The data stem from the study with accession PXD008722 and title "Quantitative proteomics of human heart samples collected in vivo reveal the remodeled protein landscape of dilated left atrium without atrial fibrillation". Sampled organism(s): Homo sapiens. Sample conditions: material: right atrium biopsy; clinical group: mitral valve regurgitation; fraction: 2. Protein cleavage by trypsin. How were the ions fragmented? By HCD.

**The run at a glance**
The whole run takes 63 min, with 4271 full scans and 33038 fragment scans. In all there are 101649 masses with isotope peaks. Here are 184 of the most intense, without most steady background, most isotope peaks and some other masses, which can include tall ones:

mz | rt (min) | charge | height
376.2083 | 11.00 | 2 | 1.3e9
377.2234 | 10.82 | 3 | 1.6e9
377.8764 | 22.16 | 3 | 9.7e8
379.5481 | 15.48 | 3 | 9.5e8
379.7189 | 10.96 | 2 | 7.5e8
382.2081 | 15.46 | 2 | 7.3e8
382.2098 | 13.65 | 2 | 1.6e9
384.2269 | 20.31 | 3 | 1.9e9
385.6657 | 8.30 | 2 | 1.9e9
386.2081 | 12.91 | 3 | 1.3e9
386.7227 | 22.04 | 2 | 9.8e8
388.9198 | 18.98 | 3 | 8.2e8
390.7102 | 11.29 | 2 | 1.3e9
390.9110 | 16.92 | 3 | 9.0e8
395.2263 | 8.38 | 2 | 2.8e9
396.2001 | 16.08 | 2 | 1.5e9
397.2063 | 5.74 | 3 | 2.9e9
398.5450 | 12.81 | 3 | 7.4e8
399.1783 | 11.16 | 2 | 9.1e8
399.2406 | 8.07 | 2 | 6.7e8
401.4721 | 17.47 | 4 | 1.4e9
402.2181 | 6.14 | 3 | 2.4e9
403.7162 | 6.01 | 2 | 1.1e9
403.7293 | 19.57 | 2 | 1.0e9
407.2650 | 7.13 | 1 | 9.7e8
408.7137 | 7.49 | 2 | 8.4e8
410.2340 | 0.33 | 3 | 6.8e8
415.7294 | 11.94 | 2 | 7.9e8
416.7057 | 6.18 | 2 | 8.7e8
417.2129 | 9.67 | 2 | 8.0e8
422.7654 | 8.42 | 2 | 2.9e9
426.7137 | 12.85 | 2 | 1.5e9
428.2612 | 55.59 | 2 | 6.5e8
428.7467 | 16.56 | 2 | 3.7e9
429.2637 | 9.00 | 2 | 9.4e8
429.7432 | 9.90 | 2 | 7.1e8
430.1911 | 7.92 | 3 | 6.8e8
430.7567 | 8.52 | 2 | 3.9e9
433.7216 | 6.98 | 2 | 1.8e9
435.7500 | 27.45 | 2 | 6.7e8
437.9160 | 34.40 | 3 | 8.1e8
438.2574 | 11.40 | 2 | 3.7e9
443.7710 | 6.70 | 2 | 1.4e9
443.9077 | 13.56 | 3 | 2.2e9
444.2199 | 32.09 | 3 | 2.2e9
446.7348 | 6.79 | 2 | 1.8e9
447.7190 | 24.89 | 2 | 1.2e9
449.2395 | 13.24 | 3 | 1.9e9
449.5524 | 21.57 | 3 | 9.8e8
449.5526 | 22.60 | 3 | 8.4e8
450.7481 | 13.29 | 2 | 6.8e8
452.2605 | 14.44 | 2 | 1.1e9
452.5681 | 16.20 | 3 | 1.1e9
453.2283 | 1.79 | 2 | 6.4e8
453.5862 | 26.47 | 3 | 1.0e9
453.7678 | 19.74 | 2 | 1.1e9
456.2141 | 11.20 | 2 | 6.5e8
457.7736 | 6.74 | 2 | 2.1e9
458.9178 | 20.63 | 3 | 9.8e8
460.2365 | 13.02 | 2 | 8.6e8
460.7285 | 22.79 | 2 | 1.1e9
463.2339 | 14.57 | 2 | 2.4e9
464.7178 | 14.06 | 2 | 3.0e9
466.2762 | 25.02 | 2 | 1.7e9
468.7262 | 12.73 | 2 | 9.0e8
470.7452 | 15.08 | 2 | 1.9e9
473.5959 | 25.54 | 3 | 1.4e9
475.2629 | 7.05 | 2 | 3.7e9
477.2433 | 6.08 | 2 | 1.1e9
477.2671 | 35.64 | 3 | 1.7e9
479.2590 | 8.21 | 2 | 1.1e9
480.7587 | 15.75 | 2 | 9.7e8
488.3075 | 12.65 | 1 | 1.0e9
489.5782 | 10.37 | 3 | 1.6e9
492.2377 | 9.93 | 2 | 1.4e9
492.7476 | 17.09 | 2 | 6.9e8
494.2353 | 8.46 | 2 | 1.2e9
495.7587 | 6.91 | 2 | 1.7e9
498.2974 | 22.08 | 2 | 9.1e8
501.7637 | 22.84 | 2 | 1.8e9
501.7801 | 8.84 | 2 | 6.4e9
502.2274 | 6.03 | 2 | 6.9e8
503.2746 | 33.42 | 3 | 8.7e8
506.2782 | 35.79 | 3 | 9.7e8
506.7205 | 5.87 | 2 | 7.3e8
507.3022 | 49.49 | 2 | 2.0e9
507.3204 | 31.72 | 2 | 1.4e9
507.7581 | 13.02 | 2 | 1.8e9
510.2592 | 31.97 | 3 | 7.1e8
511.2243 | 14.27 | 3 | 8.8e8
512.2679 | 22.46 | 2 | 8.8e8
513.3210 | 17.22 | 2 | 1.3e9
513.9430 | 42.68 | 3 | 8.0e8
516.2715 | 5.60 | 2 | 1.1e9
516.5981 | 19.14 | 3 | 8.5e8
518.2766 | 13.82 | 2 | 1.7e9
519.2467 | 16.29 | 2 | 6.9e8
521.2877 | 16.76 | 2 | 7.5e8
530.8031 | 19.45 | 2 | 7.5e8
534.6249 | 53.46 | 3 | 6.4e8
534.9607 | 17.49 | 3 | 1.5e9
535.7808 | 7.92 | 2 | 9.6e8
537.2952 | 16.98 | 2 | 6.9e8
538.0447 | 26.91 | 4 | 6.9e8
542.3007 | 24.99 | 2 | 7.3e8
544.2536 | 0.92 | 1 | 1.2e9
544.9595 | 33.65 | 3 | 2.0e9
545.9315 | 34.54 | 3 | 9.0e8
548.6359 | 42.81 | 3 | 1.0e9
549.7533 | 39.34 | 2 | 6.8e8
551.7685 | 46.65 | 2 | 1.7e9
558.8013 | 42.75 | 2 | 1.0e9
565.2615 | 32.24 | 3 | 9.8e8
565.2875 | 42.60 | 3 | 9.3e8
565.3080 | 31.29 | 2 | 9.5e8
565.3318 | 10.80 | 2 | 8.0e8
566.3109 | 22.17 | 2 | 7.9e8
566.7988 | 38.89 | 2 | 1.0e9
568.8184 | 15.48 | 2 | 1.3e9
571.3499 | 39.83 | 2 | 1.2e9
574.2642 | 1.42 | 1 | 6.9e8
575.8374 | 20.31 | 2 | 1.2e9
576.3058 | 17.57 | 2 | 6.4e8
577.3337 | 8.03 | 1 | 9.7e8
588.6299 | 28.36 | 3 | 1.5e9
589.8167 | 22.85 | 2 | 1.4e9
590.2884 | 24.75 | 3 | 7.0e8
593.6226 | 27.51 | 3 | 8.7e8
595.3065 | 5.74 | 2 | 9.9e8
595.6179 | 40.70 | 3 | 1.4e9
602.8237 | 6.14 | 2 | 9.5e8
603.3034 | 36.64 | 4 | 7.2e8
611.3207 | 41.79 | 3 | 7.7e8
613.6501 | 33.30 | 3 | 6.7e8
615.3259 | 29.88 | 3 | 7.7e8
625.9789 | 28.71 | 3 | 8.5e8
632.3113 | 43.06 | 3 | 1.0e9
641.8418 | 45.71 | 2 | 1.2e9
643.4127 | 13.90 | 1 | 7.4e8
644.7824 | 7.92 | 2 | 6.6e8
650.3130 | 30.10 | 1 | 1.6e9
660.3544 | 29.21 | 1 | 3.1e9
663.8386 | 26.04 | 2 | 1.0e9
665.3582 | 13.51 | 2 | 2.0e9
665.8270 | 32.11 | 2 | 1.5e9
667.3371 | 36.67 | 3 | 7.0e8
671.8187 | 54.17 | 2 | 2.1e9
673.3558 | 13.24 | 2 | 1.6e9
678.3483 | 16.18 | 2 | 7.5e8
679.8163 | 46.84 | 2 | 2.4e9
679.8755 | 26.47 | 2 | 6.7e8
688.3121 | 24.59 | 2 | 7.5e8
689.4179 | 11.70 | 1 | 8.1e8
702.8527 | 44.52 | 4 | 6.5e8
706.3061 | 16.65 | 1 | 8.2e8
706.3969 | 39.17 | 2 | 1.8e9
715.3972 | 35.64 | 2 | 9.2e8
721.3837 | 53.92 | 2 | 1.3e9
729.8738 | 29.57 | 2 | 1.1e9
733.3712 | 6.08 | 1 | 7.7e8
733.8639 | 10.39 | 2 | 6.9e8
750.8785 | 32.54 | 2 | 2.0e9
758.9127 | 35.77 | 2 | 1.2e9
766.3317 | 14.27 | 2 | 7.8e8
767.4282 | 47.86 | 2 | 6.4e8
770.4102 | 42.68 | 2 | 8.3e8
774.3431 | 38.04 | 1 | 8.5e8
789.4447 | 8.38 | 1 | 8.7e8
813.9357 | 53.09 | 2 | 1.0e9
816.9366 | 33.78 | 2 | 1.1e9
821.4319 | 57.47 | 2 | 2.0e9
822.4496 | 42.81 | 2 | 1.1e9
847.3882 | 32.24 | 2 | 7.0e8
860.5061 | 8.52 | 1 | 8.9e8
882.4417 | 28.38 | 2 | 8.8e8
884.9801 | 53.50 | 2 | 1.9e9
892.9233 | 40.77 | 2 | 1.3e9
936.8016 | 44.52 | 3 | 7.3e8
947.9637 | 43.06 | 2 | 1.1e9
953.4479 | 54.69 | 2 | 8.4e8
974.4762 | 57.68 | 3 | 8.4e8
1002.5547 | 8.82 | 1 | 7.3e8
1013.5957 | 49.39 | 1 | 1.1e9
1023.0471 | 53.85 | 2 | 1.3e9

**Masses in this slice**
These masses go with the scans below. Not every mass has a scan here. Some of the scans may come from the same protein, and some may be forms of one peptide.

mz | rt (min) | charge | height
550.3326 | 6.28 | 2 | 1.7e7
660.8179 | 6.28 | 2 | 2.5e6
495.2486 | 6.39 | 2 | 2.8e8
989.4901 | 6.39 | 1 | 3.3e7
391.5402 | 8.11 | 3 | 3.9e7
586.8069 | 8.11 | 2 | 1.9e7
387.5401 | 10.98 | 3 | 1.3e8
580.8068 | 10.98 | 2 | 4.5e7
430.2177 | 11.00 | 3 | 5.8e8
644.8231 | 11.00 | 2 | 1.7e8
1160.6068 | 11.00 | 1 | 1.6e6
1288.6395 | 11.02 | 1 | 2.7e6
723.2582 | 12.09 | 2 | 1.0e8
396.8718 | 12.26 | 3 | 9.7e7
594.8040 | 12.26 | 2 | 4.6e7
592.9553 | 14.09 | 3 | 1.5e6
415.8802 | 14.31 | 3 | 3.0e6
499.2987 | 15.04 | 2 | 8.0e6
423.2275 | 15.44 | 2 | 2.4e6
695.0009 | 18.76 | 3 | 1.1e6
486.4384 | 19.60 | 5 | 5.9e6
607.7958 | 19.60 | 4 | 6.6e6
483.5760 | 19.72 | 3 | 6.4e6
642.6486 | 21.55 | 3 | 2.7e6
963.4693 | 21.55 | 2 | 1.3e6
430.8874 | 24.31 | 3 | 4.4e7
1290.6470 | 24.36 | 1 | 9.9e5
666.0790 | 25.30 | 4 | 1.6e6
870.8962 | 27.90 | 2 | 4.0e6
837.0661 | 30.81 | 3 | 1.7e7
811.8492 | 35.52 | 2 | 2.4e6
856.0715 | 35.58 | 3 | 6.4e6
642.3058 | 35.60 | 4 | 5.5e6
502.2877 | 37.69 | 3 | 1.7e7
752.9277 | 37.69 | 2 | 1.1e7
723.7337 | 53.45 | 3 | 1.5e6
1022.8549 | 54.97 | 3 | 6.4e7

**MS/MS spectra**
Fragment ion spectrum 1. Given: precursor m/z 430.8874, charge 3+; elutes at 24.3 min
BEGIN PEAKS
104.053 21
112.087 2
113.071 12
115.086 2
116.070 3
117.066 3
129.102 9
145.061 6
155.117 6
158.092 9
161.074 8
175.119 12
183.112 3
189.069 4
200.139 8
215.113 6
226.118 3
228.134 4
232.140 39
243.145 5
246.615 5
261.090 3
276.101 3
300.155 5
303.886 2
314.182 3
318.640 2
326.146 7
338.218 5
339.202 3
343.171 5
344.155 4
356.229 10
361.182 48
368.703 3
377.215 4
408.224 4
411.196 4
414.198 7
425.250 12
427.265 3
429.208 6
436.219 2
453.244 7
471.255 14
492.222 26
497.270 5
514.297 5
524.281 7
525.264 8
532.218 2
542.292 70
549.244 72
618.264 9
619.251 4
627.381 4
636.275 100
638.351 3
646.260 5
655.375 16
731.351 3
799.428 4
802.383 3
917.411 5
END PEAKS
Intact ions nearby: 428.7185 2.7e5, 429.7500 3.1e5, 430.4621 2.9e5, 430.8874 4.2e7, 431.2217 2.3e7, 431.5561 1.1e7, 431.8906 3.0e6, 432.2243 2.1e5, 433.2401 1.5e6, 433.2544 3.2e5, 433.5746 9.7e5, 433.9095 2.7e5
Peak identities:
mz,ion
104.053,immonium M
112.087,immonium R-NH3
113.071,b2-H2O++
117.066,SG-CO internal
145.061,SG internal
158.092,y1-NH3
161.074,GM-CO internal
175.119,y1
189.069,GM internal
200.139,NI-CO internal
215.113,y2-NH3
226.118,b2-NH3
228.134,NI internal
232.140,y2
243.145,b2
246.615,y4++
261.090,ME internal
276.101,SGM internal
300.155,IDA internal
318.640,y6++
338.218,b3-H2O
339.202,b3-NH3
343.171,y3-H2O
344.155,y3-NH3
356.229,b3
361.182,y3
414.198,NIDA internal
453.244,b4-H2O
471.255,b4
492.222,y4
514.297,a5
524.281,b5-H2O
525.264,b5-NH3
532.218,y5-NH3
542.292,b5
549.244,y5
618.264,y6-H2O
619.251,y6-NH3
627.381,a6
636.275,y6
638.351,b6-NH3
655.375,b6
731.351,y7-H2O
799.428,b8
802.383,y8-H2O
917.411,y9-H2O
Ranked matches:
  KNIDALSGMEGR 99%

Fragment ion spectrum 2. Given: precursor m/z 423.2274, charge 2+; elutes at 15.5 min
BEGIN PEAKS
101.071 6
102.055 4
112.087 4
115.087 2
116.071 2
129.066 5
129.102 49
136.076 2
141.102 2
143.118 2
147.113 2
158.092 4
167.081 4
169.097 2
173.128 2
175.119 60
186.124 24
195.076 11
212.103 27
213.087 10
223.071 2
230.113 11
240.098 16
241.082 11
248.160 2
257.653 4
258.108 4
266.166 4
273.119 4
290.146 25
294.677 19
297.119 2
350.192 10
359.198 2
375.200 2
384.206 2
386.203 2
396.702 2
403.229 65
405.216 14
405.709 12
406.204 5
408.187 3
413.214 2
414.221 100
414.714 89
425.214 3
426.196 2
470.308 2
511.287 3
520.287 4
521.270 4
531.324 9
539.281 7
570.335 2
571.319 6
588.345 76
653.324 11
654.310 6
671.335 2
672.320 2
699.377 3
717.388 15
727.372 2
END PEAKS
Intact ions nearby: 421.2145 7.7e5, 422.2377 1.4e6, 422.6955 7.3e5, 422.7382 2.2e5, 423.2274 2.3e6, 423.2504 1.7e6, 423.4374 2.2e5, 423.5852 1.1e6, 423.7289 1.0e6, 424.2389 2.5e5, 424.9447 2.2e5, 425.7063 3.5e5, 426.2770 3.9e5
Peak identities:
mz,ion
101.071,a1
102.055,immonium E
112.087,immonium R-NH3
158.092,y1-NH3
175.119,y1
186.124,GK internal
230.113,a2
240.098,b2-H2O
241.082,b2-NH3
257.653,y4-NH3++
258.108,b2
266.166,y4++
273.119,y2-NH3
290.146,y2
294.677,y5++
297.119,b3-H2O
350.192,y6-H2O++
359.198,y6++
386.203,y3-NH3
403.229,y3
414.221,parent-H2O++
414.714,parent-NH3++
425.214,b4-H2O
426.196,b4-NH3
531.324,y4
539.281,b5-NH3
571.319,y5-NH3
588.345,y5
653.324,b6-H2O
654.310,b6-NH3
671.335,b6
699.377,y6-H2O
717.388,y6
Ranked matches:
  QEGKLN[+0.9840]R 99%

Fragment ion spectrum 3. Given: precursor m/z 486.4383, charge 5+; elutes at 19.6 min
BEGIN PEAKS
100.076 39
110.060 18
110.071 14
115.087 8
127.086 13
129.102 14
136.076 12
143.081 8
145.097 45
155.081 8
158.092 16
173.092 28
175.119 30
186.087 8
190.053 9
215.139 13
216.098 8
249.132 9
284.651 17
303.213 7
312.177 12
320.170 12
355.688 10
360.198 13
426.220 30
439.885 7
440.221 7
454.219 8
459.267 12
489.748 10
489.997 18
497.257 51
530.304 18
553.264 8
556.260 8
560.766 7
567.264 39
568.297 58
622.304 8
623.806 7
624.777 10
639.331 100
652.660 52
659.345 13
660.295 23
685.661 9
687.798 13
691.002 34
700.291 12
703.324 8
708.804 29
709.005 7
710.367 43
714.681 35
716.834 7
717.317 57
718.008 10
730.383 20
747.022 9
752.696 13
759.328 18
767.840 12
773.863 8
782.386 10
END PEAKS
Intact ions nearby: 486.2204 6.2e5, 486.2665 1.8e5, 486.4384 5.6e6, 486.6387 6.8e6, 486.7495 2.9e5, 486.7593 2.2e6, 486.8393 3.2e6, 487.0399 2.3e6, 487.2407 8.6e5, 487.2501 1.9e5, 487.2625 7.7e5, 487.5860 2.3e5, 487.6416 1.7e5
Peak identities:
mz,ion
110.071,immonium H
115.087,AA-CO internal
136.076,immonium Y
143.081,AA internal
145.097,a2
155.081,b2-H2O
158.092,y1-NH3
173.092,b2
175.119,y1
186.087,NA internal
216.098,TN internal
249.132,y4++
284.651,y5++
312.177,y2
320.170,y6++
355.688,y7++
426.220,y3
497.257,y4
568.297,y5
622.304,y6-NH3
639.331,y6
652.660,y18+++
691.002,y19+++
710.367,y7
714.681,y20+++
752.696,y21+++
Ranked matches:
  ATNADYRGSGFDRGHLAAAANHR 99%
Another precursor seems to contribute: ELAEAVAGGR, 2+, precursor 486.76. Ions: y4 360.198, y5 459.267, y6 530.304, y7 659.345, y8 730.383

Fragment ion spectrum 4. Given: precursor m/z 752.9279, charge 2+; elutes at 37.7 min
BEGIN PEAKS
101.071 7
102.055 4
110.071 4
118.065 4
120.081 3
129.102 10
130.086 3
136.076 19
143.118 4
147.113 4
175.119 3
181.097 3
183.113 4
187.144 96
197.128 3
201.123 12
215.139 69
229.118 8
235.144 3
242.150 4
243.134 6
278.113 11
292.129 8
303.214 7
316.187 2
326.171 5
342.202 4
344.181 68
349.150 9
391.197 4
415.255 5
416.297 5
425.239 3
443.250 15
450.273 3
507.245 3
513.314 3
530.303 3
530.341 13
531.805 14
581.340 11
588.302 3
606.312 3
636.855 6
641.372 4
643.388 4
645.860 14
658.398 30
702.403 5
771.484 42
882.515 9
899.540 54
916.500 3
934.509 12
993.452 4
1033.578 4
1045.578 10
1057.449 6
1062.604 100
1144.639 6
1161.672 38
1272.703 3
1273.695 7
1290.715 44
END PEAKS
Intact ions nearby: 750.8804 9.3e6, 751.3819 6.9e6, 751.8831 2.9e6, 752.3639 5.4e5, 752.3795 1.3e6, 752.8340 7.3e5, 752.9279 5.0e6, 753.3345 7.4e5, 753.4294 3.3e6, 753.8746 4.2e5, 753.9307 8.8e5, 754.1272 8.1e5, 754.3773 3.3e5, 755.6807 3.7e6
Peak identities:
mz,ion
101.071,immonium Q
102.055,immonium E
129.102,y1-H2O
130.086,y1-NH3
136.076,immonium Y
147.113,y1
187.144,a2
197.128,b2-H2O
201.123,EV-CO internal
215.139,b2
229.118,EV internal
242.150,QL internal
243.134,LE internal
292.129,YQ internal
303.214,y2
316.187,a3
326.171,b3-H2O
342.202,LEV internal
344.181,b3
391.197,VYQ internal
415.255,a4
416.297,y3
425.239,b4-H2O
443.250,b4
450.273,y7++
513.314,y4-NH3
530.341,y4
531.805,y8++
581.340,y9++
588.302,b5-H2O
606.312,b5
636.855,y10-H2O++
641.372,y5-NH3
645.860,y10++
658.398,y5
702.403,y11++
771.484,y6
882.515,y7-NH3
899.540,y7
1045.578,y8-NH3
1062.604,y8
1144.639,y9-NH3
1161.672,y9
1272.703,y10-H2O
1273.695,y10-NH3
1290.715,y10
Ranked matches:
  TLEVYQLQNLRK 99%

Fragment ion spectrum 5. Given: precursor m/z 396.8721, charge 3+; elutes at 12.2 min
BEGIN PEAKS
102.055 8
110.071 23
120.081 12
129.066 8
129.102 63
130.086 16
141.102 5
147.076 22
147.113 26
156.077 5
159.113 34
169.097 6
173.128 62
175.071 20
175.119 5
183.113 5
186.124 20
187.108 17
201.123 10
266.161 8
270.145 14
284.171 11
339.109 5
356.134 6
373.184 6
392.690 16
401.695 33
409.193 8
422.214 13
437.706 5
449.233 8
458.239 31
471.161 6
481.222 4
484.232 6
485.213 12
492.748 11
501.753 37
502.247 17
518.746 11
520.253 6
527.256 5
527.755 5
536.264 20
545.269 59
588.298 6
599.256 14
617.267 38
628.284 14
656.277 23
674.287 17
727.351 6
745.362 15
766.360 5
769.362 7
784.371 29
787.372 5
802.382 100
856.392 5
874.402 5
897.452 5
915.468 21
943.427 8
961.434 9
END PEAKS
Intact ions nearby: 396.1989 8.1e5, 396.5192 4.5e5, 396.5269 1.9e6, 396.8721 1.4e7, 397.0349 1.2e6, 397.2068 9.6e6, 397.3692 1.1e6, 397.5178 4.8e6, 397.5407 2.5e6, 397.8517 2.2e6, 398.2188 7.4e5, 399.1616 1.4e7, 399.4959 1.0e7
Peak identities:
mz,ion
110.071,immonium H
129.102,y1-H2O
130.086,y1-NH3
147.076,SS-CO internal
147.113,y1
159.113,a2
169.097,b2-H2O
173.128,SL-CO internal
175.071,SS internal
183.113,SL-H2O internal
186.124,GK internal
187.108,b2
201.123,SL internal
266.161,y2-H2O
284.171,y2
356.134,W[+31.9898]H internal
373.184,y5++
392.690,y6-H2O++
401.695,y6++
449.233,y7-H2O++
458.239,y7++
471.161,DW[+31.9898]H internal
484.232,y3-H2O
485.213,y3-NH3
492.748,y8-H2O++
501.753,y8++
536.264,y9-H2O++
545.269,y9++
599.256,y4-H2O
617.267,y4
727.351,y5-H2O
745.362,y5
784.371,y6-H2O
802.382,y6
897.452,y7-H2O
915.468,y7
Ranked matches:
  VSSLGKDW[+31.9898]HK 90%

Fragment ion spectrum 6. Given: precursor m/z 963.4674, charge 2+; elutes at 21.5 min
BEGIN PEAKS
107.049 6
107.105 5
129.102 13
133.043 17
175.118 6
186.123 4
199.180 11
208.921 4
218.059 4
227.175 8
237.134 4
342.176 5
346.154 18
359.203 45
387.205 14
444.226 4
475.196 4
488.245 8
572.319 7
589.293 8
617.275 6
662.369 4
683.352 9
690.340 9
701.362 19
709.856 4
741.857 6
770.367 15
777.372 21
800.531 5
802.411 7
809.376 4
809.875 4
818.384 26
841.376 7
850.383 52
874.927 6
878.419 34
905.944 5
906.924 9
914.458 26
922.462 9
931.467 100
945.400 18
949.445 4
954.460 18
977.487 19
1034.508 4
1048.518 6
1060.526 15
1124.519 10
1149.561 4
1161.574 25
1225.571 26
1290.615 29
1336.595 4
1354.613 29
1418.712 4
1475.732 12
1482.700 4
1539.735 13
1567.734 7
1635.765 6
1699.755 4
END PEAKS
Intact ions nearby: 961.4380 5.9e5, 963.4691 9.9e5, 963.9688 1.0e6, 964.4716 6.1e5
Peak identities:
mz,ion
133.043,immonium C(cam)
175.118,y1
186.123,GK internal
199.180,a2
218.059,C[+57.0215]G internal
227.175,b2
342.176,y3-NH3
346.154,C[+57.0215]GK internal
359.203,y3
387.205,b3
444.226,b4
475.196,C[+57.0215]GKE internal
488.245,y4
572.319,b5
589.293,y5
683.352,b6-H2O
690.340,y6
701.362,b6
709.856,y13-CH4SO++
741.857,y13++
770.367,y14++
777.372,y7
802.411,b7
818.384,y15-CH4SO++
841.376,y15-H2O++
850.383,y15++
874.927,y16-CH4SO++
878.419,y8
906.924,y16++
931.467,parent-CH4SO++
949.445,b8
954.460,parent-H2O++
977.487,y9
1048.518,b9
1060.526,y10-CH4SO
1124.519,y10
1149.561,b10
1161.574,y11-CH4SO
1225.571,y11
1290.615,y12-CH4SO
1336.595,y12-H2O
1354.613,y12
1418.712,y13-CH4SO
1475.732,y14-CH4SO
1482.700,y13
1539.735,y14
1567.734,b14
1635.765,y15-CH4SO
1699.755,y15
Ranked matches:
  LLC[+57.0215]GKETM[+15.9949]VTSTTEPSR 99%

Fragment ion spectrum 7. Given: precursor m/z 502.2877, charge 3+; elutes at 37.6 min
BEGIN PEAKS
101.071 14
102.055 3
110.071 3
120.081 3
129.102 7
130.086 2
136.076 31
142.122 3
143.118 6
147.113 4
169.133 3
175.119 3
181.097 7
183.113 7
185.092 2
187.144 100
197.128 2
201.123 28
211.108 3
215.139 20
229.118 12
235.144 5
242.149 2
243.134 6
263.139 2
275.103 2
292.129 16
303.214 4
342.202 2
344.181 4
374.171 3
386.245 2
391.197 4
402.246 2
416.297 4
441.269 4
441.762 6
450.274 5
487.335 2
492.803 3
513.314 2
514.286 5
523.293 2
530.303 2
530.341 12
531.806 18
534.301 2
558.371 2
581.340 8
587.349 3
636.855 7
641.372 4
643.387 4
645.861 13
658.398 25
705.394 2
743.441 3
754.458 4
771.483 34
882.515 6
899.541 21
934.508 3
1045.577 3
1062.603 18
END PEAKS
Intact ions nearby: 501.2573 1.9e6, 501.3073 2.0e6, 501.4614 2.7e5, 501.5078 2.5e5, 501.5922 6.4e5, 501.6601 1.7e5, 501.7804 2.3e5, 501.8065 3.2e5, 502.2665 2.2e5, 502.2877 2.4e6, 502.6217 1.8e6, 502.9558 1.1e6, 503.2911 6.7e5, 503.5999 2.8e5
Same neutral mass as scan 4, at another charge and at about the same time. Shared peaks include that scan's y5, y6, y7, y7++, y8, y8++, y9++ and y10++.
Peak identities:
mz,ion
101.071,immonium Q
102.055,immonium E
129.102,y1-H2O
130.086,y1-NH3
136.076,immonium Y
147.113,y1
187.144,a2
197.128,b2-H2O
201.123,EV-CO internal
211.108,EV-H2O internal
215.139,b2
229.118,EV internal
235.144,VY-CO internal
242.149,QL internal
243.134,LE internal
263.139,VY internal
292.129,YQ internal
303.214,y2
342.202,LEV internal
344.181,b3
386.245,y6++
391.197,VYQ internal
416.297,y3
441.762,y7-NH3++
450.274,y7++
513.314,y4-NH3
523.293,y8-NH3++
530.341,y4
531.806,y8++
581.340,y9++
636.855,y10-H2O++
641.372,y5-NH3
645.861,y10++
658.398,y5
754.458,y6-NH3
771.483,y6
882.515,y7-NH3
899.541,y7
1045.577,y8-NH3
1062.603,y8
Ranked matches:
  TLEVYQLQNLRK 99%

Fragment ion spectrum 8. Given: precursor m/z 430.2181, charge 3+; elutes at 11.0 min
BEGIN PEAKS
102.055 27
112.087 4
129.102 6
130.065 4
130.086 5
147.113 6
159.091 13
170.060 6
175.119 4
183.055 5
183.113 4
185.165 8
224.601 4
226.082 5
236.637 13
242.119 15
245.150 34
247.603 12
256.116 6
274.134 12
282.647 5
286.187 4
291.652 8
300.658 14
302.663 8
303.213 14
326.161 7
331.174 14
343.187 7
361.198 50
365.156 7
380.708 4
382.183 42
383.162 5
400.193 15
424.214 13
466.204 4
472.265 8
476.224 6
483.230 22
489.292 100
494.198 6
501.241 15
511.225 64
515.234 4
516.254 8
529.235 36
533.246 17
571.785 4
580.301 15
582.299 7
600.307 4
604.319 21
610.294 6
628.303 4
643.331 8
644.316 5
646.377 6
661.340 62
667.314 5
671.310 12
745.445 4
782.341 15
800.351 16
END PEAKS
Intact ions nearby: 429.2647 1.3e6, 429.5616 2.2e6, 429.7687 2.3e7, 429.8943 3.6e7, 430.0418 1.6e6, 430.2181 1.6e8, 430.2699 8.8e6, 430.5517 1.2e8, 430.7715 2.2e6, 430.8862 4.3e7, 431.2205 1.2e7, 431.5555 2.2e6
Peak identities:
mz,ion
102.055,a1
112.087,immonium R-NH3
129.102,y1-H2O
130.086,y1-NH3
147.113,y1
159.091,immonium W
226.082,b2-H2O
236.637,y3-NH3++
245.150,y3++
256.116,b4-H2O++
286.187,y2-NH3
302.663,y4++
303.213,y2
331.174,y5++
343.187,WR internal
380.708,y6++
382.183,b3-H2O
383.162,b3-NH3
400.193,b3
424.214,parent-H2O+++
472.265,y3-NH3
489.292,y3
501.241,a4
511.225,b4-H2O
515.234,GDWR internal
529.235,b4
571.785,y9-NH3++
580.301,y9++
600.307,a5
604.319,y4
610.294,b5-H2O
628.303,b5
643.331,y5-H2O
644.316,y5-NH3
661.340,y5
667.314,b6-H2O
782.341,b7-H2O
800.351,b7
Ranked matches:
  ENREVGDWRK 99%

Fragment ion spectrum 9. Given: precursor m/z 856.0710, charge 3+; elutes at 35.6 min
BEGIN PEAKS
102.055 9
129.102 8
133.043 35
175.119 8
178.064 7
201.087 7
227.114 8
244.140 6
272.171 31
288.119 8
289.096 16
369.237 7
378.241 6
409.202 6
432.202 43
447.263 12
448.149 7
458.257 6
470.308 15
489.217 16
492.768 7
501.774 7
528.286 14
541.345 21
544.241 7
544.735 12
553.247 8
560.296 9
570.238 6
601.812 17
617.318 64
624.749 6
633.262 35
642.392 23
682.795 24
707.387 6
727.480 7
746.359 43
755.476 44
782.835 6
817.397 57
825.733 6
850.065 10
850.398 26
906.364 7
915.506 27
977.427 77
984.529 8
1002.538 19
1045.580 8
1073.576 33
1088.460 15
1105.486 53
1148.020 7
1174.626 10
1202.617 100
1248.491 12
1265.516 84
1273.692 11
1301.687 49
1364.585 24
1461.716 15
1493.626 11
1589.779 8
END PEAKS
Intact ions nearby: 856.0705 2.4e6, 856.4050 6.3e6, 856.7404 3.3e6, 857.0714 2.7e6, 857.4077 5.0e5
Peak identities:
mz,ion
102.055,immonium E
133.043,immonium C(cam)
175.119,y1
201.087,AE internal
227.114,b2-NH3
244.140,b2
272.171,y2
288.119,SAE internal
289.096,C[+57.0215]Q internal
369.237,b7-H2O++
378.241,b7++
409.202,y7++
432.202,y3
448.149,C[+57.0215]SAE internal
458.257,b8++
470.308,b4
489.217,y8++
492.768,b9-H2O++
501.774,b9++
528.286,b10-H2O++
541.345,b5
544.241,y9-H2O++
544.735,y9-NH3++
553.247,y9++
560.296,y4
601.812,b11++
617.318,y5
624.749,y10-NH3++
633.262,y10++
642.392,b6
682.795,y11++
727.480,a7
746.359,y6
755.476,b7
782.835,y13++
817.397,y7
850.065,parent-H2O+++
850.398,parent-NH3+++
906.364,y15++
915.506,b8
977.427,y8
984.529,b9-H2O
1002.538,b9
1045.580,a10
1073.576,b10
1088.460,y9-NH3
1105.486,y9
1148.020,b20++
1174.626,a11
1202.617,b11
1248.491,y10-NH3
1265.516,y10
1273.692,a12
1301.687,b12
1364.585,y11
1461.716,b13
1493.626,y12
1589.779,b14
Ranked matches:
  SRLLATLC[+57.0215]SAEVC[+57.0215]QC[+57.0215]AEGKC[+57.0215]PR 99%

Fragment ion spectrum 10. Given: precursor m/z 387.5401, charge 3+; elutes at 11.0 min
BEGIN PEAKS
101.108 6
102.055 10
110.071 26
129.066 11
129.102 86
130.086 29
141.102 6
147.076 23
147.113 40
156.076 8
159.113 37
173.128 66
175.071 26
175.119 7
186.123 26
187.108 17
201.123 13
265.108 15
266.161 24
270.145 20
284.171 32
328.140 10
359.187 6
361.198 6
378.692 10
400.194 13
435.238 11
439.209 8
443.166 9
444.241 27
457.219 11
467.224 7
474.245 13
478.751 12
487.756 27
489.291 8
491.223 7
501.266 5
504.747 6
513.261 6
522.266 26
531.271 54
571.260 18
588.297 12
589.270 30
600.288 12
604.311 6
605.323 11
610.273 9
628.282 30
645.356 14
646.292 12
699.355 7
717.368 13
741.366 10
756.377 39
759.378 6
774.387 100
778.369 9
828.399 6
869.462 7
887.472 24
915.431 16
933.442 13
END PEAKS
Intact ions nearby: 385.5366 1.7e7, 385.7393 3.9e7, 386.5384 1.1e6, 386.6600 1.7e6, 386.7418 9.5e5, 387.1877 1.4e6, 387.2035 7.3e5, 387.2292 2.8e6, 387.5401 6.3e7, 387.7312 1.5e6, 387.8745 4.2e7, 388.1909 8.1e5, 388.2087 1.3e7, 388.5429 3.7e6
Against scan 5, the neutral mass is about 28.00 Da lighter. Shared peaks include scan 5's b2, y1 and y2. Shifted by that mass, divided by the ion's charge: scan 5's y4 to 589.270, y5 to 717.368, y5++ to 359.187, y6 to 774.387, y7 to 887.472.
Peak identities:
mz,ion
101.108,immonium K
110.071,immonium H
129.102,y1-H2O
130.086,y1-NH3
147.076,SS-CO internal
147.113,y1
159.113,a2
173.128,SL-CO internal
175.071,SS internal
186.123,GK internal
187.108,b2
201.123,SL internal
266.161,y2-H2O
284.171,y2
328.140,W[+3.9949]H internal
359.187,y5++
378.692,y6-H2O++
435.238,y7-H2O++
443.166,DW[+3.9949]H internal
444.241,b5
457.219,y3-NH3
474.245,y3
478.751,y8-H2O++
487.756,y8++
491.223,GKDW[+3.9949] internal
522.266,y9-H2O++
531.271,y9++
571.260,y4-H2O
589.270,y4
699.355,y5-H2O
717.368,y5
756.377,y6-H2O
774.387,y6
869.462,y7-H2O
887.472,y7
Ranked matches:
  VSSLGKDW[+3.9949]HK 90%

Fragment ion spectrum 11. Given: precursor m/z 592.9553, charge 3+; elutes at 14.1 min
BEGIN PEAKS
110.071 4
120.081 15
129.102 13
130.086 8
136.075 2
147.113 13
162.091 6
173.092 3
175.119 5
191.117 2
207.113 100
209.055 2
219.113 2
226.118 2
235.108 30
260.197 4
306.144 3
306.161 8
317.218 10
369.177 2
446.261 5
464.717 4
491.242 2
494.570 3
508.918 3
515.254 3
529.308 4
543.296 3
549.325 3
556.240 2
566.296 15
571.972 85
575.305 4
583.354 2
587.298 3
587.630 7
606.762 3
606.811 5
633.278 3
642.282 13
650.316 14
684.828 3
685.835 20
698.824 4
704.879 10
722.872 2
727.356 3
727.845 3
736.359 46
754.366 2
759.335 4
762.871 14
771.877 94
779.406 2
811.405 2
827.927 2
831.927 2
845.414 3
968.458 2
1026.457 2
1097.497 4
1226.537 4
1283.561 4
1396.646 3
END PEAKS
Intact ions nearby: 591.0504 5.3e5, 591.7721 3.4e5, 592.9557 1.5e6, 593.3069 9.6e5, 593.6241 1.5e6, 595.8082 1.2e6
Peak identities:
mz,ion
110.071,immonium H
120.081,immonium F
129.102,y1-H2O
130.086,y1-NH3
147.113,y1
173.092,AT internal
191.117,FA-CO internal
207.113,a2
219.113,FA internal
235.108,b2
260.197,y2
306.144,b3
317.218,y3
446.261,y4
491.242,y13+++
575.305,y5
650.316,y11++
685.835,y12++
727.356,y13-H2O++
727.845,y13-NH3++
736.359,y13++
759.335,b14++
762.871,y14-H2O++
771.877,y14++
845.414,y15++
Ranked matches:
  SFATASHRNTEEEGLK 99%

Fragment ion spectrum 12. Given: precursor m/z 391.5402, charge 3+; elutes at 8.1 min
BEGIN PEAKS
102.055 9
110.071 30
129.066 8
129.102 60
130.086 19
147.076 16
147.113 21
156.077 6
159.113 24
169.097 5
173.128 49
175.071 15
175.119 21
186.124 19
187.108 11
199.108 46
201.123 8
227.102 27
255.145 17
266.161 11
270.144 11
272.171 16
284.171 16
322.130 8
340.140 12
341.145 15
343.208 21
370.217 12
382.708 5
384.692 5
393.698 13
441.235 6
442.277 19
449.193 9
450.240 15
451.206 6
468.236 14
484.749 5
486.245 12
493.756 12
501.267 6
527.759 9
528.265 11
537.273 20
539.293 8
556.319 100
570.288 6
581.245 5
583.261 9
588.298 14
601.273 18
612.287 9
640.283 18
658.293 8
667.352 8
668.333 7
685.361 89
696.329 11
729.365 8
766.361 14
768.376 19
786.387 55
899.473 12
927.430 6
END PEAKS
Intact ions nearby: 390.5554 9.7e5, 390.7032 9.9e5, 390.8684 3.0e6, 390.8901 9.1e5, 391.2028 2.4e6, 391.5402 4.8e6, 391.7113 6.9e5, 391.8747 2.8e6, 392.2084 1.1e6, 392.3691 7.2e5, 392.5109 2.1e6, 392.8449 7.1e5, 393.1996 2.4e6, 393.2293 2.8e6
Compared with scan 10, this peptide measures about 12.00 Da heavier. Shared peaks include scan 10's b2, y1 and y2. Moved by the same mass: that scan's y3 to 486.245, y4 to 601.273, y5 to 729.365, y6 to 786.387, y7 to 899.473.
Peak identities:
mz,ion
110.071,immonium H
129.102,y1-H2O
130.086,y1-NH3
147.113,y1
159.113,a2
169.097,b2-H2O
187.108,b2
266.161,y2-H2O
284.171,y2
384.692,y6-H2O++
393.698,y6++
441.235,y7-H2O++
450.240,y7++
468.236,y3-H2O
484.749,y8-H2O++
486.245,y3
493.756,y8++
528.265,y9-H2O++
537.273,y9++
583.261,y4-H2O
601.273,y4
729.365,y5
768.376,y6-H2O
786.387,y6
899.473,y7
Ranked matches:
  VSSLGKDW[+15.9949]HK 90%

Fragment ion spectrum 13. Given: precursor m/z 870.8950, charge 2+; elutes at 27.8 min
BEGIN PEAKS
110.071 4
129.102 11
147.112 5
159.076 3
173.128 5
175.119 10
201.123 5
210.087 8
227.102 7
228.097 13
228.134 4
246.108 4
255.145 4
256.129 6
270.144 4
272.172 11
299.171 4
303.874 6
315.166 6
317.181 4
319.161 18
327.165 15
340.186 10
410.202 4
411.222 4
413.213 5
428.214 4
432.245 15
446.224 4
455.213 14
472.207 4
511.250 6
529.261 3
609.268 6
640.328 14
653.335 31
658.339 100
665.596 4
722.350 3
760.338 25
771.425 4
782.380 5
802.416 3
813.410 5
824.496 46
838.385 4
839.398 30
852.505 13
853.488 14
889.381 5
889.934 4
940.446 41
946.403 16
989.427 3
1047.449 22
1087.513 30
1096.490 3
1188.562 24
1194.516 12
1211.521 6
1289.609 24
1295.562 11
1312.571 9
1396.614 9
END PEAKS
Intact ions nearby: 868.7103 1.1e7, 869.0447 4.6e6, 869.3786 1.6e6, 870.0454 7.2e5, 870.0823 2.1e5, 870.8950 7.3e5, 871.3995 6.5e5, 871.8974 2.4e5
Peak identities:
mz,ion
159.076,b2
175.119,y1
228.097,b3-H2O
246.108,b3
255.145,y2-NH3
272.172,y2
327.165,b4-H2O
428.214,b5-H2O
446.224,b5
529.261,b6-H2O
760.338,y6
889.381,y7
946.403,y8
1047.449,y9
1194.516,y10
1295.562,y11
1396.614,y12
Ranked matches:
  ASSVTTFTGEP[+15.9949]NTC[+57.0215]PR 70%

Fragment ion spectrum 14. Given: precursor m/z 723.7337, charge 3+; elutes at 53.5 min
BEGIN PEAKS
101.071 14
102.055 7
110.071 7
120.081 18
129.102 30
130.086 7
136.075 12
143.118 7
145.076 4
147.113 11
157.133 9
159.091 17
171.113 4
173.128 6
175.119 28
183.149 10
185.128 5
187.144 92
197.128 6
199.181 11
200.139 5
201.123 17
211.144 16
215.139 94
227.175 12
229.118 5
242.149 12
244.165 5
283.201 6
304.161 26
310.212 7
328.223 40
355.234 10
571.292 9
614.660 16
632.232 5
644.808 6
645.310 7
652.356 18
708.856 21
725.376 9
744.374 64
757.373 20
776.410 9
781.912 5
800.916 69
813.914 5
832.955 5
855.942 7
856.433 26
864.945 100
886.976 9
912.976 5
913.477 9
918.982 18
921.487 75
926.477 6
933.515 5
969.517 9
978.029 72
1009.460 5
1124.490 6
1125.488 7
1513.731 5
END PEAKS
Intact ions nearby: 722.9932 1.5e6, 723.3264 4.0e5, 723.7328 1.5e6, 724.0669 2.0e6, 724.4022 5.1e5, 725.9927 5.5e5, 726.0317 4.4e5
Peak identities:
mz,ion
101.071,immonium Q
102.055,immonium E
157.133,IA-CO internal
175.119,y1
185.128,IA internal
187.144,a2
197.128,b2-H2O
199.181,LL-CO internal
200.139,AK internal
215.139,b2
227.175,LL internal
242.149,LQ internal
304.161,y2
310.212,b3-H2O
328.223,b3
355.234,LLQ internal
614.660,y15+++
644.808,y10++
645.310,y10++ iso1
652.356,y16+++
708.856,y11++
744.374,y12++
800.916,y13++
855.942,y14-H2O++
856.433,y14-NH3++
864.945,y14++
912.976,y15-NH3++
913.477,y15-NH3++ iso1
921.487,y15++
933.515,b16++
969.517,y16-NH3++
978.029,y16++
Ranked matches:
  TLLLQIAKQELEREAEER 99%

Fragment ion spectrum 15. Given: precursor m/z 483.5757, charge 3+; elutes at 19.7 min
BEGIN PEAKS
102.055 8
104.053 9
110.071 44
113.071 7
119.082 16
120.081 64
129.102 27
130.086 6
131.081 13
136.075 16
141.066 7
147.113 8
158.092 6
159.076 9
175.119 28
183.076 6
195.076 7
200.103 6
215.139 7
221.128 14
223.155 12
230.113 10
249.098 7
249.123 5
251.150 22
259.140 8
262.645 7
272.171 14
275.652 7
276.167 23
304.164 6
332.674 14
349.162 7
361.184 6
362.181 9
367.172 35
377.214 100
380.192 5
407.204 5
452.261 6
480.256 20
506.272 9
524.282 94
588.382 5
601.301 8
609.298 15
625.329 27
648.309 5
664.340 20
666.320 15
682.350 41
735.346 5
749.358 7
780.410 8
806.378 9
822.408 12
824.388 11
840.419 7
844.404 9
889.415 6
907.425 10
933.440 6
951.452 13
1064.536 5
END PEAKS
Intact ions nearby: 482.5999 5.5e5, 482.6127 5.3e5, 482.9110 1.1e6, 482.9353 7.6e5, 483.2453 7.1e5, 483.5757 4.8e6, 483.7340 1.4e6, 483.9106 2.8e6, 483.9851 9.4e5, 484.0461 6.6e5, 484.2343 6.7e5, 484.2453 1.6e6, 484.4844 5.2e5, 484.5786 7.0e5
Peak identities:
mz,ion
102.055,immonium E
110.071,immonium H
120.081,immonium F
131.081,GT-CO internal
141.066,GT-H2O internal
158.092,y1-NH3
159.076,GT internal
175.119,y1
221.128,TF-CO internal
223.155,HL-CO internal
230.113,b2
249.123,TF internal
251.150,HL internal
259.140,y2-NH3
262.645,y4++
276.167,y2
304.164,y5-H2O++
332.674,y6-H2O++
349.162,b3-H2O
362.181,HLE-H2O internal
367.172,b3
377.214,y3
380.192,HLE internal
407.204,y11+++
452.261,a4
480.256,b4
506.272,y4-H2O
524.282,y4
601.301,y11-H2O++
609.298,b5
625.329,y5
648.309,b6-H2O
664.340,y6-H2O
666.320,b6
682.350,y6
749.358,b7-H2O
806.378,b8-H2O
822.408,y8-H2O
824.388,b8
840.419,y8
907.425,b9-H2O
951.452,y9-H2O
1064.536,y10-H2O
Ranked matches:
  TQHLEGTGTFTTR 99%

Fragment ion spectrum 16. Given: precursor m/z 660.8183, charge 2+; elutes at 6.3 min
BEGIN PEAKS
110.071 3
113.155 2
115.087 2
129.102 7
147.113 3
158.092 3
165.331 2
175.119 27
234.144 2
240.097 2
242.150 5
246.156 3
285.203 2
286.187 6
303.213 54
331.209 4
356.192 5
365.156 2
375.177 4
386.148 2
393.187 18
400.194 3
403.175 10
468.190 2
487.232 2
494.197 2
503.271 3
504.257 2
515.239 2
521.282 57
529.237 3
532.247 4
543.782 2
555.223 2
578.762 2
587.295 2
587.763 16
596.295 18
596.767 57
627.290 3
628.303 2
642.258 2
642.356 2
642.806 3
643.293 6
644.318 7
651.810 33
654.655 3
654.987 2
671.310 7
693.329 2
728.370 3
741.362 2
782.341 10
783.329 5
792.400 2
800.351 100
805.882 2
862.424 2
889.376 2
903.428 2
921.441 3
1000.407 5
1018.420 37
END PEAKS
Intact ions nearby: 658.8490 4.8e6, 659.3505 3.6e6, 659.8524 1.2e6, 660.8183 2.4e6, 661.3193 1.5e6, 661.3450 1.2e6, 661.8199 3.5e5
Against scan 8, the neutral mass is about 31.99 Da heavier. Recurring here: that scan's b3, b4, b5, b7, y1 and y2. Moved by the same mass, divided by the ion's charge: scan 8's y3 to 521.282, y5 to 693.329, y9++ to 596.295.
Peak identities:
mz,ion
129.102,y1-H2O
147.113,y1
285.203,y2-H2O
286.187,y2-NH3
303.213,y2
375.177,W[+31.9898]R internal
400.194,b3
503.271,y3-H2O
504.257,y3-NH3
521.282,y3
529.237,b4
578.762,b9-H2O++
587.295,y9-H2O++
587.763,b9++
596.295,y9++
628.303,b5
651.810,parent-H2O++
693.329,y5
782.341,b7-H2O
783.329,b7-NH3
792.400,y6
800.351,b7
903.428,y7-H2O
921.441,y7
1000.407,b8-H2O
1018.420,b8
Ranked matches:
  ENREVGDW[+31.9898]RK 90%

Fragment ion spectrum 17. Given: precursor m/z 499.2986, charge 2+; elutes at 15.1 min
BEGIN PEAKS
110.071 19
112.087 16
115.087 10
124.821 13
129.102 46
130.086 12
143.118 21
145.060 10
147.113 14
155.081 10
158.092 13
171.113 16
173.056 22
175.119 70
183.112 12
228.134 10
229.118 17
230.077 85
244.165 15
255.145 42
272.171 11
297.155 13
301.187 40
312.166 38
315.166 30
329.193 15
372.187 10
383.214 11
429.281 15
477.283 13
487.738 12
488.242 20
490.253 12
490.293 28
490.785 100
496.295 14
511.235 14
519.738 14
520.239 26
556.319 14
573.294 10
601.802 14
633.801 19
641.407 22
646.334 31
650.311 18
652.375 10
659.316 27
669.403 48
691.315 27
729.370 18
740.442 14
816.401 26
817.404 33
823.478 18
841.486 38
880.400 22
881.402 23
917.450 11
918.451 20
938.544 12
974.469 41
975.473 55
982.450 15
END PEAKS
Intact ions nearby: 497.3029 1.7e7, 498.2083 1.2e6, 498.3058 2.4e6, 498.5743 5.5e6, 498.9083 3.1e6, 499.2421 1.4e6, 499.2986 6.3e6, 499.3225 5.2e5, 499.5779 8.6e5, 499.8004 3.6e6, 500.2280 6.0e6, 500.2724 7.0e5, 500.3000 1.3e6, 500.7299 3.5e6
Peak identities:
mz,ion
112.087,immonium R-NH3
158.092,y1-NH3
175.119,y1
312.166,y3-NH3
329.193,y3
490.293,parent-H2O++
490.785,parent-NH3++
556.319,b5
641.407,a6
652.375,b6-NH3
669.403,b6
740.442,y7
823.478,b8
841.486,y8
Ranked matches:
  RTGQLLPGR 99%

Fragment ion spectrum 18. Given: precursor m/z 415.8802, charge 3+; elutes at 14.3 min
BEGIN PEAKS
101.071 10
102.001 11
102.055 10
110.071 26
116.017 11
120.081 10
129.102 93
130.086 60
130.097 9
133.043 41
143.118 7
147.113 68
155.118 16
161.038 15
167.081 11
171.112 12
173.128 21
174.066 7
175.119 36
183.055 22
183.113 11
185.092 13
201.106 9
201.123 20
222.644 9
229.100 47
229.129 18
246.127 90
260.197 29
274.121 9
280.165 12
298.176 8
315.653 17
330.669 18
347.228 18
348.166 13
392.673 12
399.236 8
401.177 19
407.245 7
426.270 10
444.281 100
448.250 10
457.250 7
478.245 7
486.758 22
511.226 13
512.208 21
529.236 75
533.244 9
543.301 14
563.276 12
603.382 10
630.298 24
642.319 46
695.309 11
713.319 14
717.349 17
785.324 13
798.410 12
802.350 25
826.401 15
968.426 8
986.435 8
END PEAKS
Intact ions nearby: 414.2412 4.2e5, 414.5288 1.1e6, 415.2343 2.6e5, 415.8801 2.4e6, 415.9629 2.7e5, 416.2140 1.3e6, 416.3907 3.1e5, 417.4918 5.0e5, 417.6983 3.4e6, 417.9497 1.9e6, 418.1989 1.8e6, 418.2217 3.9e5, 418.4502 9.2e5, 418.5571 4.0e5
Peak identities:
mz,ion
101.071,immonium Q
102.055,immonium E
129.102,y1-H2O
130.086,y1-NH3
133.043,a1
147.113,y1
222.644,y4++
246.127,a2
260.197,y2
274.121,b2
280.165,PSL-H2O internal
298.176,PSL internal
347.228,y3
392.673,b6-H2O++
401.177,RED internal
426.270,y4-H2O
444.281,y4
478.245,y8-NH3++
486.758,y8++
529.236,QRED internal
543.301,y9++
785.324,b6-NH3
802.350,b6
968.426,b8-H2O
986.435,b8
Ranked matches:
  C[+57.0215]LQREDPSLK 99%

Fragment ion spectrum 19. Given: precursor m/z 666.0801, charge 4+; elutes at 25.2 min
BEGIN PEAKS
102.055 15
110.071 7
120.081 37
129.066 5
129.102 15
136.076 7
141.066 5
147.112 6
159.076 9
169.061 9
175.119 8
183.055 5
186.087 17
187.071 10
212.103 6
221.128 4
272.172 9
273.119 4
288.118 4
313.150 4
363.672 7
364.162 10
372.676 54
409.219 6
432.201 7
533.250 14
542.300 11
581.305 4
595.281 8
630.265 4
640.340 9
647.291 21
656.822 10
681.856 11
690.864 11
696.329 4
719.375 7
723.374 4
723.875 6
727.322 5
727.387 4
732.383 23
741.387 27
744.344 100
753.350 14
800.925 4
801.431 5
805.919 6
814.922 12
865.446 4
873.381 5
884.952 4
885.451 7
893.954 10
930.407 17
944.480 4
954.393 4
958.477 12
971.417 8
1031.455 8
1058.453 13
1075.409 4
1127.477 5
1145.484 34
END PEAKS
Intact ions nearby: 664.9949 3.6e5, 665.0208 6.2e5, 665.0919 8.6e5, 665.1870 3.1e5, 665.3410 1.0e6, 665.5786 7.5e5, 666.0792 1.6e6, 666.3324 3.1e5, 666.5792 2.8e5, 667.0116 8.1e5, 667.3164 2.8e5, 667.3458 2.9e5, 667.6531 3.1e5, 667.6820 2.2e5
Peak identities:
mz,ion
102.055,immonium E
120.081,immonium F
141.066,b2-H2O
159.076,b2
169.061,GE-H2O internal
175.119,y1
187.071,GE internal
212.103,PN internal
272.172,y2
288.118,TGE internal
313.150,b4
363.672,y6-H2O++
364.162,y6-NH3++
372.676,y6++
432.201,y3
533.250,y4
630.265,y5-NH3
640.340,b14++
647.291,y5
681.856,b15-H2O++
690.864,b15++
727.322,y6-NH3
732.383,b16-H2O++
741.387,b16++
744.344,y6
805.919,b17-H2O++
814.922,b17++
865.446,b18++
873.381,y7
884.952,b19-H2O++
885.451,b19-NH3++
893.954,b19++
930.407,y8
958.477,b20++
1031.455,y9
Ranked matches:
  ASGPPKGPSRASSVTTFTGEPNTC[+57.0215]PR isolated at M+2 99%

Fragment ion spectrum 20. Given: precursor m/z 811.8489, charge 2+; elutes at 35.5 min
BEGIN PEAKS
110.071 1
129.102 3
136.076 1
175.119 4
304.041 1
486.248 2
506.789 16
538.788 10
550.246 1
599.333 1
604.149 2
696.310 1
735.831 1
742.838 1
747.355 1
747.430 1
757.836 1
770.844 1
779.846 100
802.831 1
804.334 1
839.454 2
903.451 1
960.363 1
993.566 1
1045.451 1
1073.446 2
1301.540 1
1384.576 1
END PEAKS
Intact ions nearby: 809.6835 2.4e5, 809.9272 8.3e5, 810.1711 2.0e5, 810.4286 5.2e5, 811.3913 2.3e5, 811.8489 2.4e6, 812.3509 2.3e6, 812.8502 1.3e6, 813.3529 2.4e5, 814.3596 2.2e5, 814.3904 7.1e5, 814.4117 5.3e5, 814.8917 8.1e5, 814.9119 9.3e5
Peak identities:
mz,ion
175.119,y1
304.041,b2
486.248,y4-CH4SO
506.789,y9-CH4SO++
538.788,y9++
550.246,y4
599.333,y5-CH4SO
604.149,b5
779.846,parent-CH4SO++
903.451,y7-NH3
960.363,b8
1045.451,a9
1073.446,b9
1301.540,b11
1384.576,b12-CH4SO
Ranked matches:
  C[+39.9949]C[+57.0215]QDGVTRLPMM[+15.9949]R 80%
  C[+39.9949]C[+57.0215]QDGVTRLPM[+15.9949]MR 5%
Localization is not certain.

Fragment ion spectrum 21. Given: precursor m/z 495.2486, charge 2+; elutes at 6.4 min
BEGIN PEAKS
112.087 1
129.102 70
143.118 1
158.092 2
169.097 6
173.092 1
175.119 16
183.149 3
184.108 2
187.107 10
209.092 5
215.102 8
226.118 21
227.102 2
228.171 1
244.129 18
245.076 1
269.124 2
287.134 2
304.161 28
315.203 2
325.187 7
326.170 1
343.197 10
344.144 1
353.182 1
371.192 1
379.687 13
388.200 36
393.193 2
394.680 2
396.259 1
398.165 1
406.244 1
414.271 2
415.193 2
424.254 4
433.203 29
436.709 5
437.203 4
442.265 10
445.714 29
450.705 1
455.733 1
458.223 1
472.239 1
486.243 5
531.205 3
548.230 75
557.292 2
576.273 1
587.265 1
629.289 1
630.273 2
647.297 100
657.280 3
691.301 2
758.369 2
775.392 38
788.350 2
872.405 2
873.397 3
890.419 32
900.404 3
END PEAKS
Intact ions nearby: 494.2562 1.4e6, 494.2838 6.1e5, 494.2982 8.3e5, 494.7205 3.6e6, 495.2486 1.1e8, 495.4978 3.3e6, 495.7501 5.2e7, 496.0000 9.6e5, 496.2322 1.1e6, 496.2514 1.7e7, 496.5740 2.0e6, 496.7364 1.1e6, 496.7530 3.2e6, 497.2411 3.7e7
Peak identities:
mz,ion
112.087,immonium R-NH3
158.092,y1-NH3
175.119,y1
187.107,a2
215.102,b2
228.171,KV internal
244.129,DK internal
245.076,DE internal
287.134,y2-NH3
304.161,y2
315.203,a3
325.187,b3-H2O
326.170,b3-NH3
343.197,b3
344.144,VDE internal
379.687,y6-NH3++
388.200,y6++
414.271,a4
415.193,y3-H2O
424.254,b4-H2O
433.203,y3
436.709,y7-H2O++
437.203,y7-NH3++
442.265,b4
445.714,y7++
458.223,DKVD internal
472.239,KVDE internal
486.243,parent-H2O++
531.205,y4-NH3
548.230,y4
557.292,b5
629.289,y5-H2O
630.273,y5-NH3
647.297,y5
758.369,y6-NH3
775.392,y6
872.405,y7-H2O
873.397,y7-NH3
890.419,y7
Ranked matches:
  VDKVDEER 99%

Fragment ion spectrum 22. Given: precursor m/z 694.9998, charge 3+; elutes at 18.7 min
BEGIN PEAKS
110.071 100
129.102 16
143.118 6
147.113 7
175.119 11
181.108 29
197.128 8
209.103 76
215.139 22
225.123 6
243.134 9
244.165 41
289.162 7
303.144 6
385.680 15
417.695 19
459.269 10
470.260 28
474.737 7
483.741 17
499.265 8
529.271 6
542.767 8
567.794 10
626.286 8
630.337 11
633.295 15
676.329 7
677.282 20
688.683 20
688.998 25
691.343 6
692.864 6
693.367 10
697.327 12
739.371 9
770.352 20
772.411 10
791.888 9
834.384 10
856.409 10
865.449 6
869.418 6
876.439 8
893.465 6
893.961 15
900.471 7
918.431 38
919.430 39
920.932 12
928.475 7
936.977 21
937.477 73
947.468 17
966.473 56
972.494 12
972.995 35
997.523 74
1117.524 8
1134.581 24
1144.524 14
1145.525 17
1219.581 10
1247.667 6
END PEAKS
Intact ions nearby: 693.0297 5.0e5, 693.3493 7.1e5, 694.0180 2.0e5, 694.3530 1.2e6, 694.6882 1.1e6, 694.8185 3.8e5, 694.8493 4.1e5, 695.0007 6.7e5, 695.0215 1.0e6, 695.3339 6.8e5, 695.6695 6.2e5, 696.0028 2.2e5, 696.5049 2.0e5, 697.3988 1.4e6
Peak identities:
mz,ion
110.071,immonium H
175.119,y1
215.139,a2
225.123,b2-H2O
243.134,b2
289.162,y2
385.680,y6++
474.737,y8-H2O++
483.741,y8++
633.295,y5
688.998,parent-H2O+++
739.371,y12-H2O++
770.352,y6
791.888,y13++
856.409,y14++
869.418,y7
920.932,y15++
966.473,y8
1117.524,b9
Ranked matches:
  ELEESKC[+57.0215]QIPVHSQENR 99%
Another precursor seems to contribute: HASGGSTVHIHPQAAPVVC[+57.0215]R, 3+, precursor 694.35. Ions: b2 209.103, y5 630.337, b8 697.327, y7 772.411, b9 834.384, y8 900.471, b10 947.468, y9 997.523, y10 1134.581, y11 1247.667

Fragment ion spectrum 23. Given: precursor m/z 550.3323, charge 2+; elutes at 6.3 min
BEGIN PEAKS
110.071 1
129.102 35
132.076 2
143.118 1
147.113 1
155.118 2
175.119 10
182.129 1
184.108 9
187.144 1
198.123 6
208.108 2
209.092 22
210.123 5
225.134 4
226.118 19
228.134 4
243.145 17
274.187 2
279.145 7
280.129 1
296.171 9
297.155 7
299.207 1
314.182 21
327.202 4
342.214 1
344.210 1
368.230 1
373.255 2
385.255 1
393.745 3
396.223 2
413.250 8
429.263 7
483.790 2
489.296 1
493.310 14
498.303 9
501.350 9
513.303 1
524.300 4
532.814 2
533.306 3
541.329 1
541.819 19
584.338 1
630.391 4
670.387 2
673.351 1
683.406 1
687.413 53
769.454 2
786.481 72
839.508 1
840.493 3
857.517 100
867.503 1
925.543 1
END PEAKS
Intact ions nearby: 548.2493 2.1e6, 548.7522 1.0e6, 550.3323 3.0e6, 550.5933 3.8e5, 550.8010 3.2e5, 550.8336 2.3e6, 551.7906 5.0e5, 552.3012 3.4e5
Peak identities:
mz,ion
175.119,y1
225.134,b2-H2O
226.118,b2-NH3
228.134,AVG internal
243.145,b2
274.187,y2
296.171,b3-H2O
297.155,b3-NH3
299.207,KAV internal
314.182,b3
344.210,y6++
373.255,y3
385.255,a4
393.745,y7++
396.223,b4-NH3
413.250,b4
429.263,y8++
493.310,y9++
501.350,y4
541.329,parent-H2O++
541.819,parent-NH3++
630.391,y5
670.387,y6-NH3
687.413,y6
769.454,y7-NH3
786.481,y7
839.508,y8-H2O
840.493,y8-NH3
857.517,y8
925.543,b9
Ranked matches:
  NKAVGEKVVR 99%

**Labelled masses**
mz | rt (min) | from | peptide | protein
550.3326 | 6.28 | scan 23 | NKAVGEKVVR | NDUFA9
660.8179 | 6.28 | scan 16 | ENREVGDW[+31.9898]RK | TNNI3
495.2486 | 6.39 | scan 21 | VDKVDEER | TNNI3
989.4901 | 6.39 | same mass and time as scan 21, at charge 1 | VDKVDEER | TNNI3
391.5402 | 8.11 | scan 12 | VSSLGKDW[+15.9949]HK | CRIP2
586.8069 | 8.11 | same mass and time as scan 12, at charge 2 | VSSLGKDW[+15.9949]HK | CRIP2
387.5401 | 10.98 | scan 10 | VSSLGKDW[+3.9949]HK | CRIP2
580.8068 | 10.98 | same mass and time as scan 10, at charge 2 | VSSLGKDW[+3.9949]HK | CRIP2
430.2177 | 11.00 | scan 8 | ENREVGDWRK | TNNI3
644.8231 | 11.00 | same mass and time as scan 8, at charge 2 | ENREVGDWRK | TNNI3
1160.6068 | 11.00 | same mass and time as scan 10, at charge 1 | VSSLGKDW[+3.9949]HK | CRIP2
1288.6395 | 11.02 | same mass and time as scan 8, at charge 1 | ENREVGDWRK | TNNI3
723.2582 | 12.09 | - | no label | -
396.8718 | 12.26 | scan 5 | VSSLGKDW[+31.9898]HK | CRIP2
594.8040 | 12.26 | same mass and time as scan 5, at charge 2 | VSSLGKDW[+31.9898]HK | CRIP2
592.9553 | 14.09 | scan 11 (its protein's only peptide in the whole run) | SFATASHRNTEEEGLK | BCLAF1 (rests on one peptide)
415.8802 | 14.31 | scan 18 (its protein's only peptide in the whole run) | C[+57.0215]LQREDPSLK | GFM2 (rests on one peptide)
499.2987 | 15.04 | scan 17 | RTGQLLPGR | BCO2
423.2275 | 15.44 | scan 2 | QEGKLN[+0.9840]R | TANC1 (or a close relative)
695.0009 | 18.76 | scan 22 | ELEESKC[+57.0215]QIPVHSQENR | TANC1
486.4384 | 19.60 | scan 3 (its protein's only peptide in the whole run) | ATNADYRGSGFDRGHLAAAANHR | ENDOG (rests on one peptide)
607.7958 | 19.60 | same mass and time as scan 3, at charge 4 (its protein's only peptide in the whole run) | ATNADYRGSGFDRGHLAAAANHR | ENDOG (rests on one peptide)
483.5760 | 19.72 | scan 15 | TQHLEGTGTFTTR | TANC1
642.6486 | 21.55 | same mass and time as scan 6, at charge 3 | LLC[+57.0215]GKETM[+15.9949]VTSTTEPSR | PRKCSH
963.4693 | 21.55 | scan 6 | LLC[+57.0215]GKETM[+15.9949]VTSTTEPSR | PRKCSH
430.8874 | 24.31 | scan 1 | KNIDALSGMEGR | TNNI3
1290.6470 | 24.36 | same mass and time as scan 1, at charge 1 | KNIDALSGMEGR | TNNI3
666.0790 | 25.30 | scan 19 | ASGPPKGPSRASSVTTFTGEPNTC[+57.0215]PR isolated at M+2 | CRIP2
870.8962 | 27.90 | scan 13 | ASSVTTFTGEP[+15.9949]NTC[+57.0215]PR (uncertain) | CRIP2, if the peptide is right
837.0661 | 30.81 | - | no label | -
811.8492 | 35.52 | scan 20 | C[+39.9949]C[+57.0215]QDGVTRLPMM[+15.9949]R (site uncertain) | C4B (or a close relative)
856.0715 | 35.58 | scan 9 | SRLLATLC[+57.0215]SAEVC[+57.0215]QC[+57.0215]AEGKC[+57.0215]PR | C4B (or a close relative)
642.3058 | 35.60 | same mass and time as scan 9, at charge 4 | SRLLATLC[+57.0215]SAEVC[+57.0215]QC[+57.0215]AEGKC[+57.0215]PR | C4B (or a close relative)
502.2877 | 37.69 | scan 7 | TLEVYQLQNLRK | BCO2
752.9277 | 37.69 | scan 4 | TLEVYQLQNLRK | BCO2
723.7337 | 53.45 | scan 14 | TLLLQIAKQELEREAEER | TNNI3
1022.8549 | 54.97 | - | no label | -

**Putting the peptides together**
- Scans 1, 8, 14, 16 and 21: 4 peptides of Troponin I, cardiac muscle (TNNI3, P19429). These scans cover residues 51-68, 104-111 and 184-204 of its 210 residues.
- Scans 2, 15 and 22: 3 peptides of Protein TANC1 (TANC1, Q9C0D5). These scans cover residues 850-856, 1579-1591 and 1802-1818 of its 1861 residues. 1 of the peptides could also come from a close relative.
- Scans 4, 7 and 17: 2 peptides of Carotenoid-cleaving dioxygenase, mitochondrial (BCO2, Q9BYV7). These scans cover residues 339-347 and 380-391 of its 579 residues.
- Scans 5, 10, 12 and 19: 2 peptides of Cysteine-rich protein 2 (CRIP2, P52943). These scans cover residues 18-27 and 103-128 of its 208 residues. Scan 13 may belong here too.
- Scans 9 and 20: 2 peptides of Complement C4-B (C4B, P0C0L5). These scans cover residues 702-714 and 1576-1597 of its 1744 residues. Each could also come from a close relative.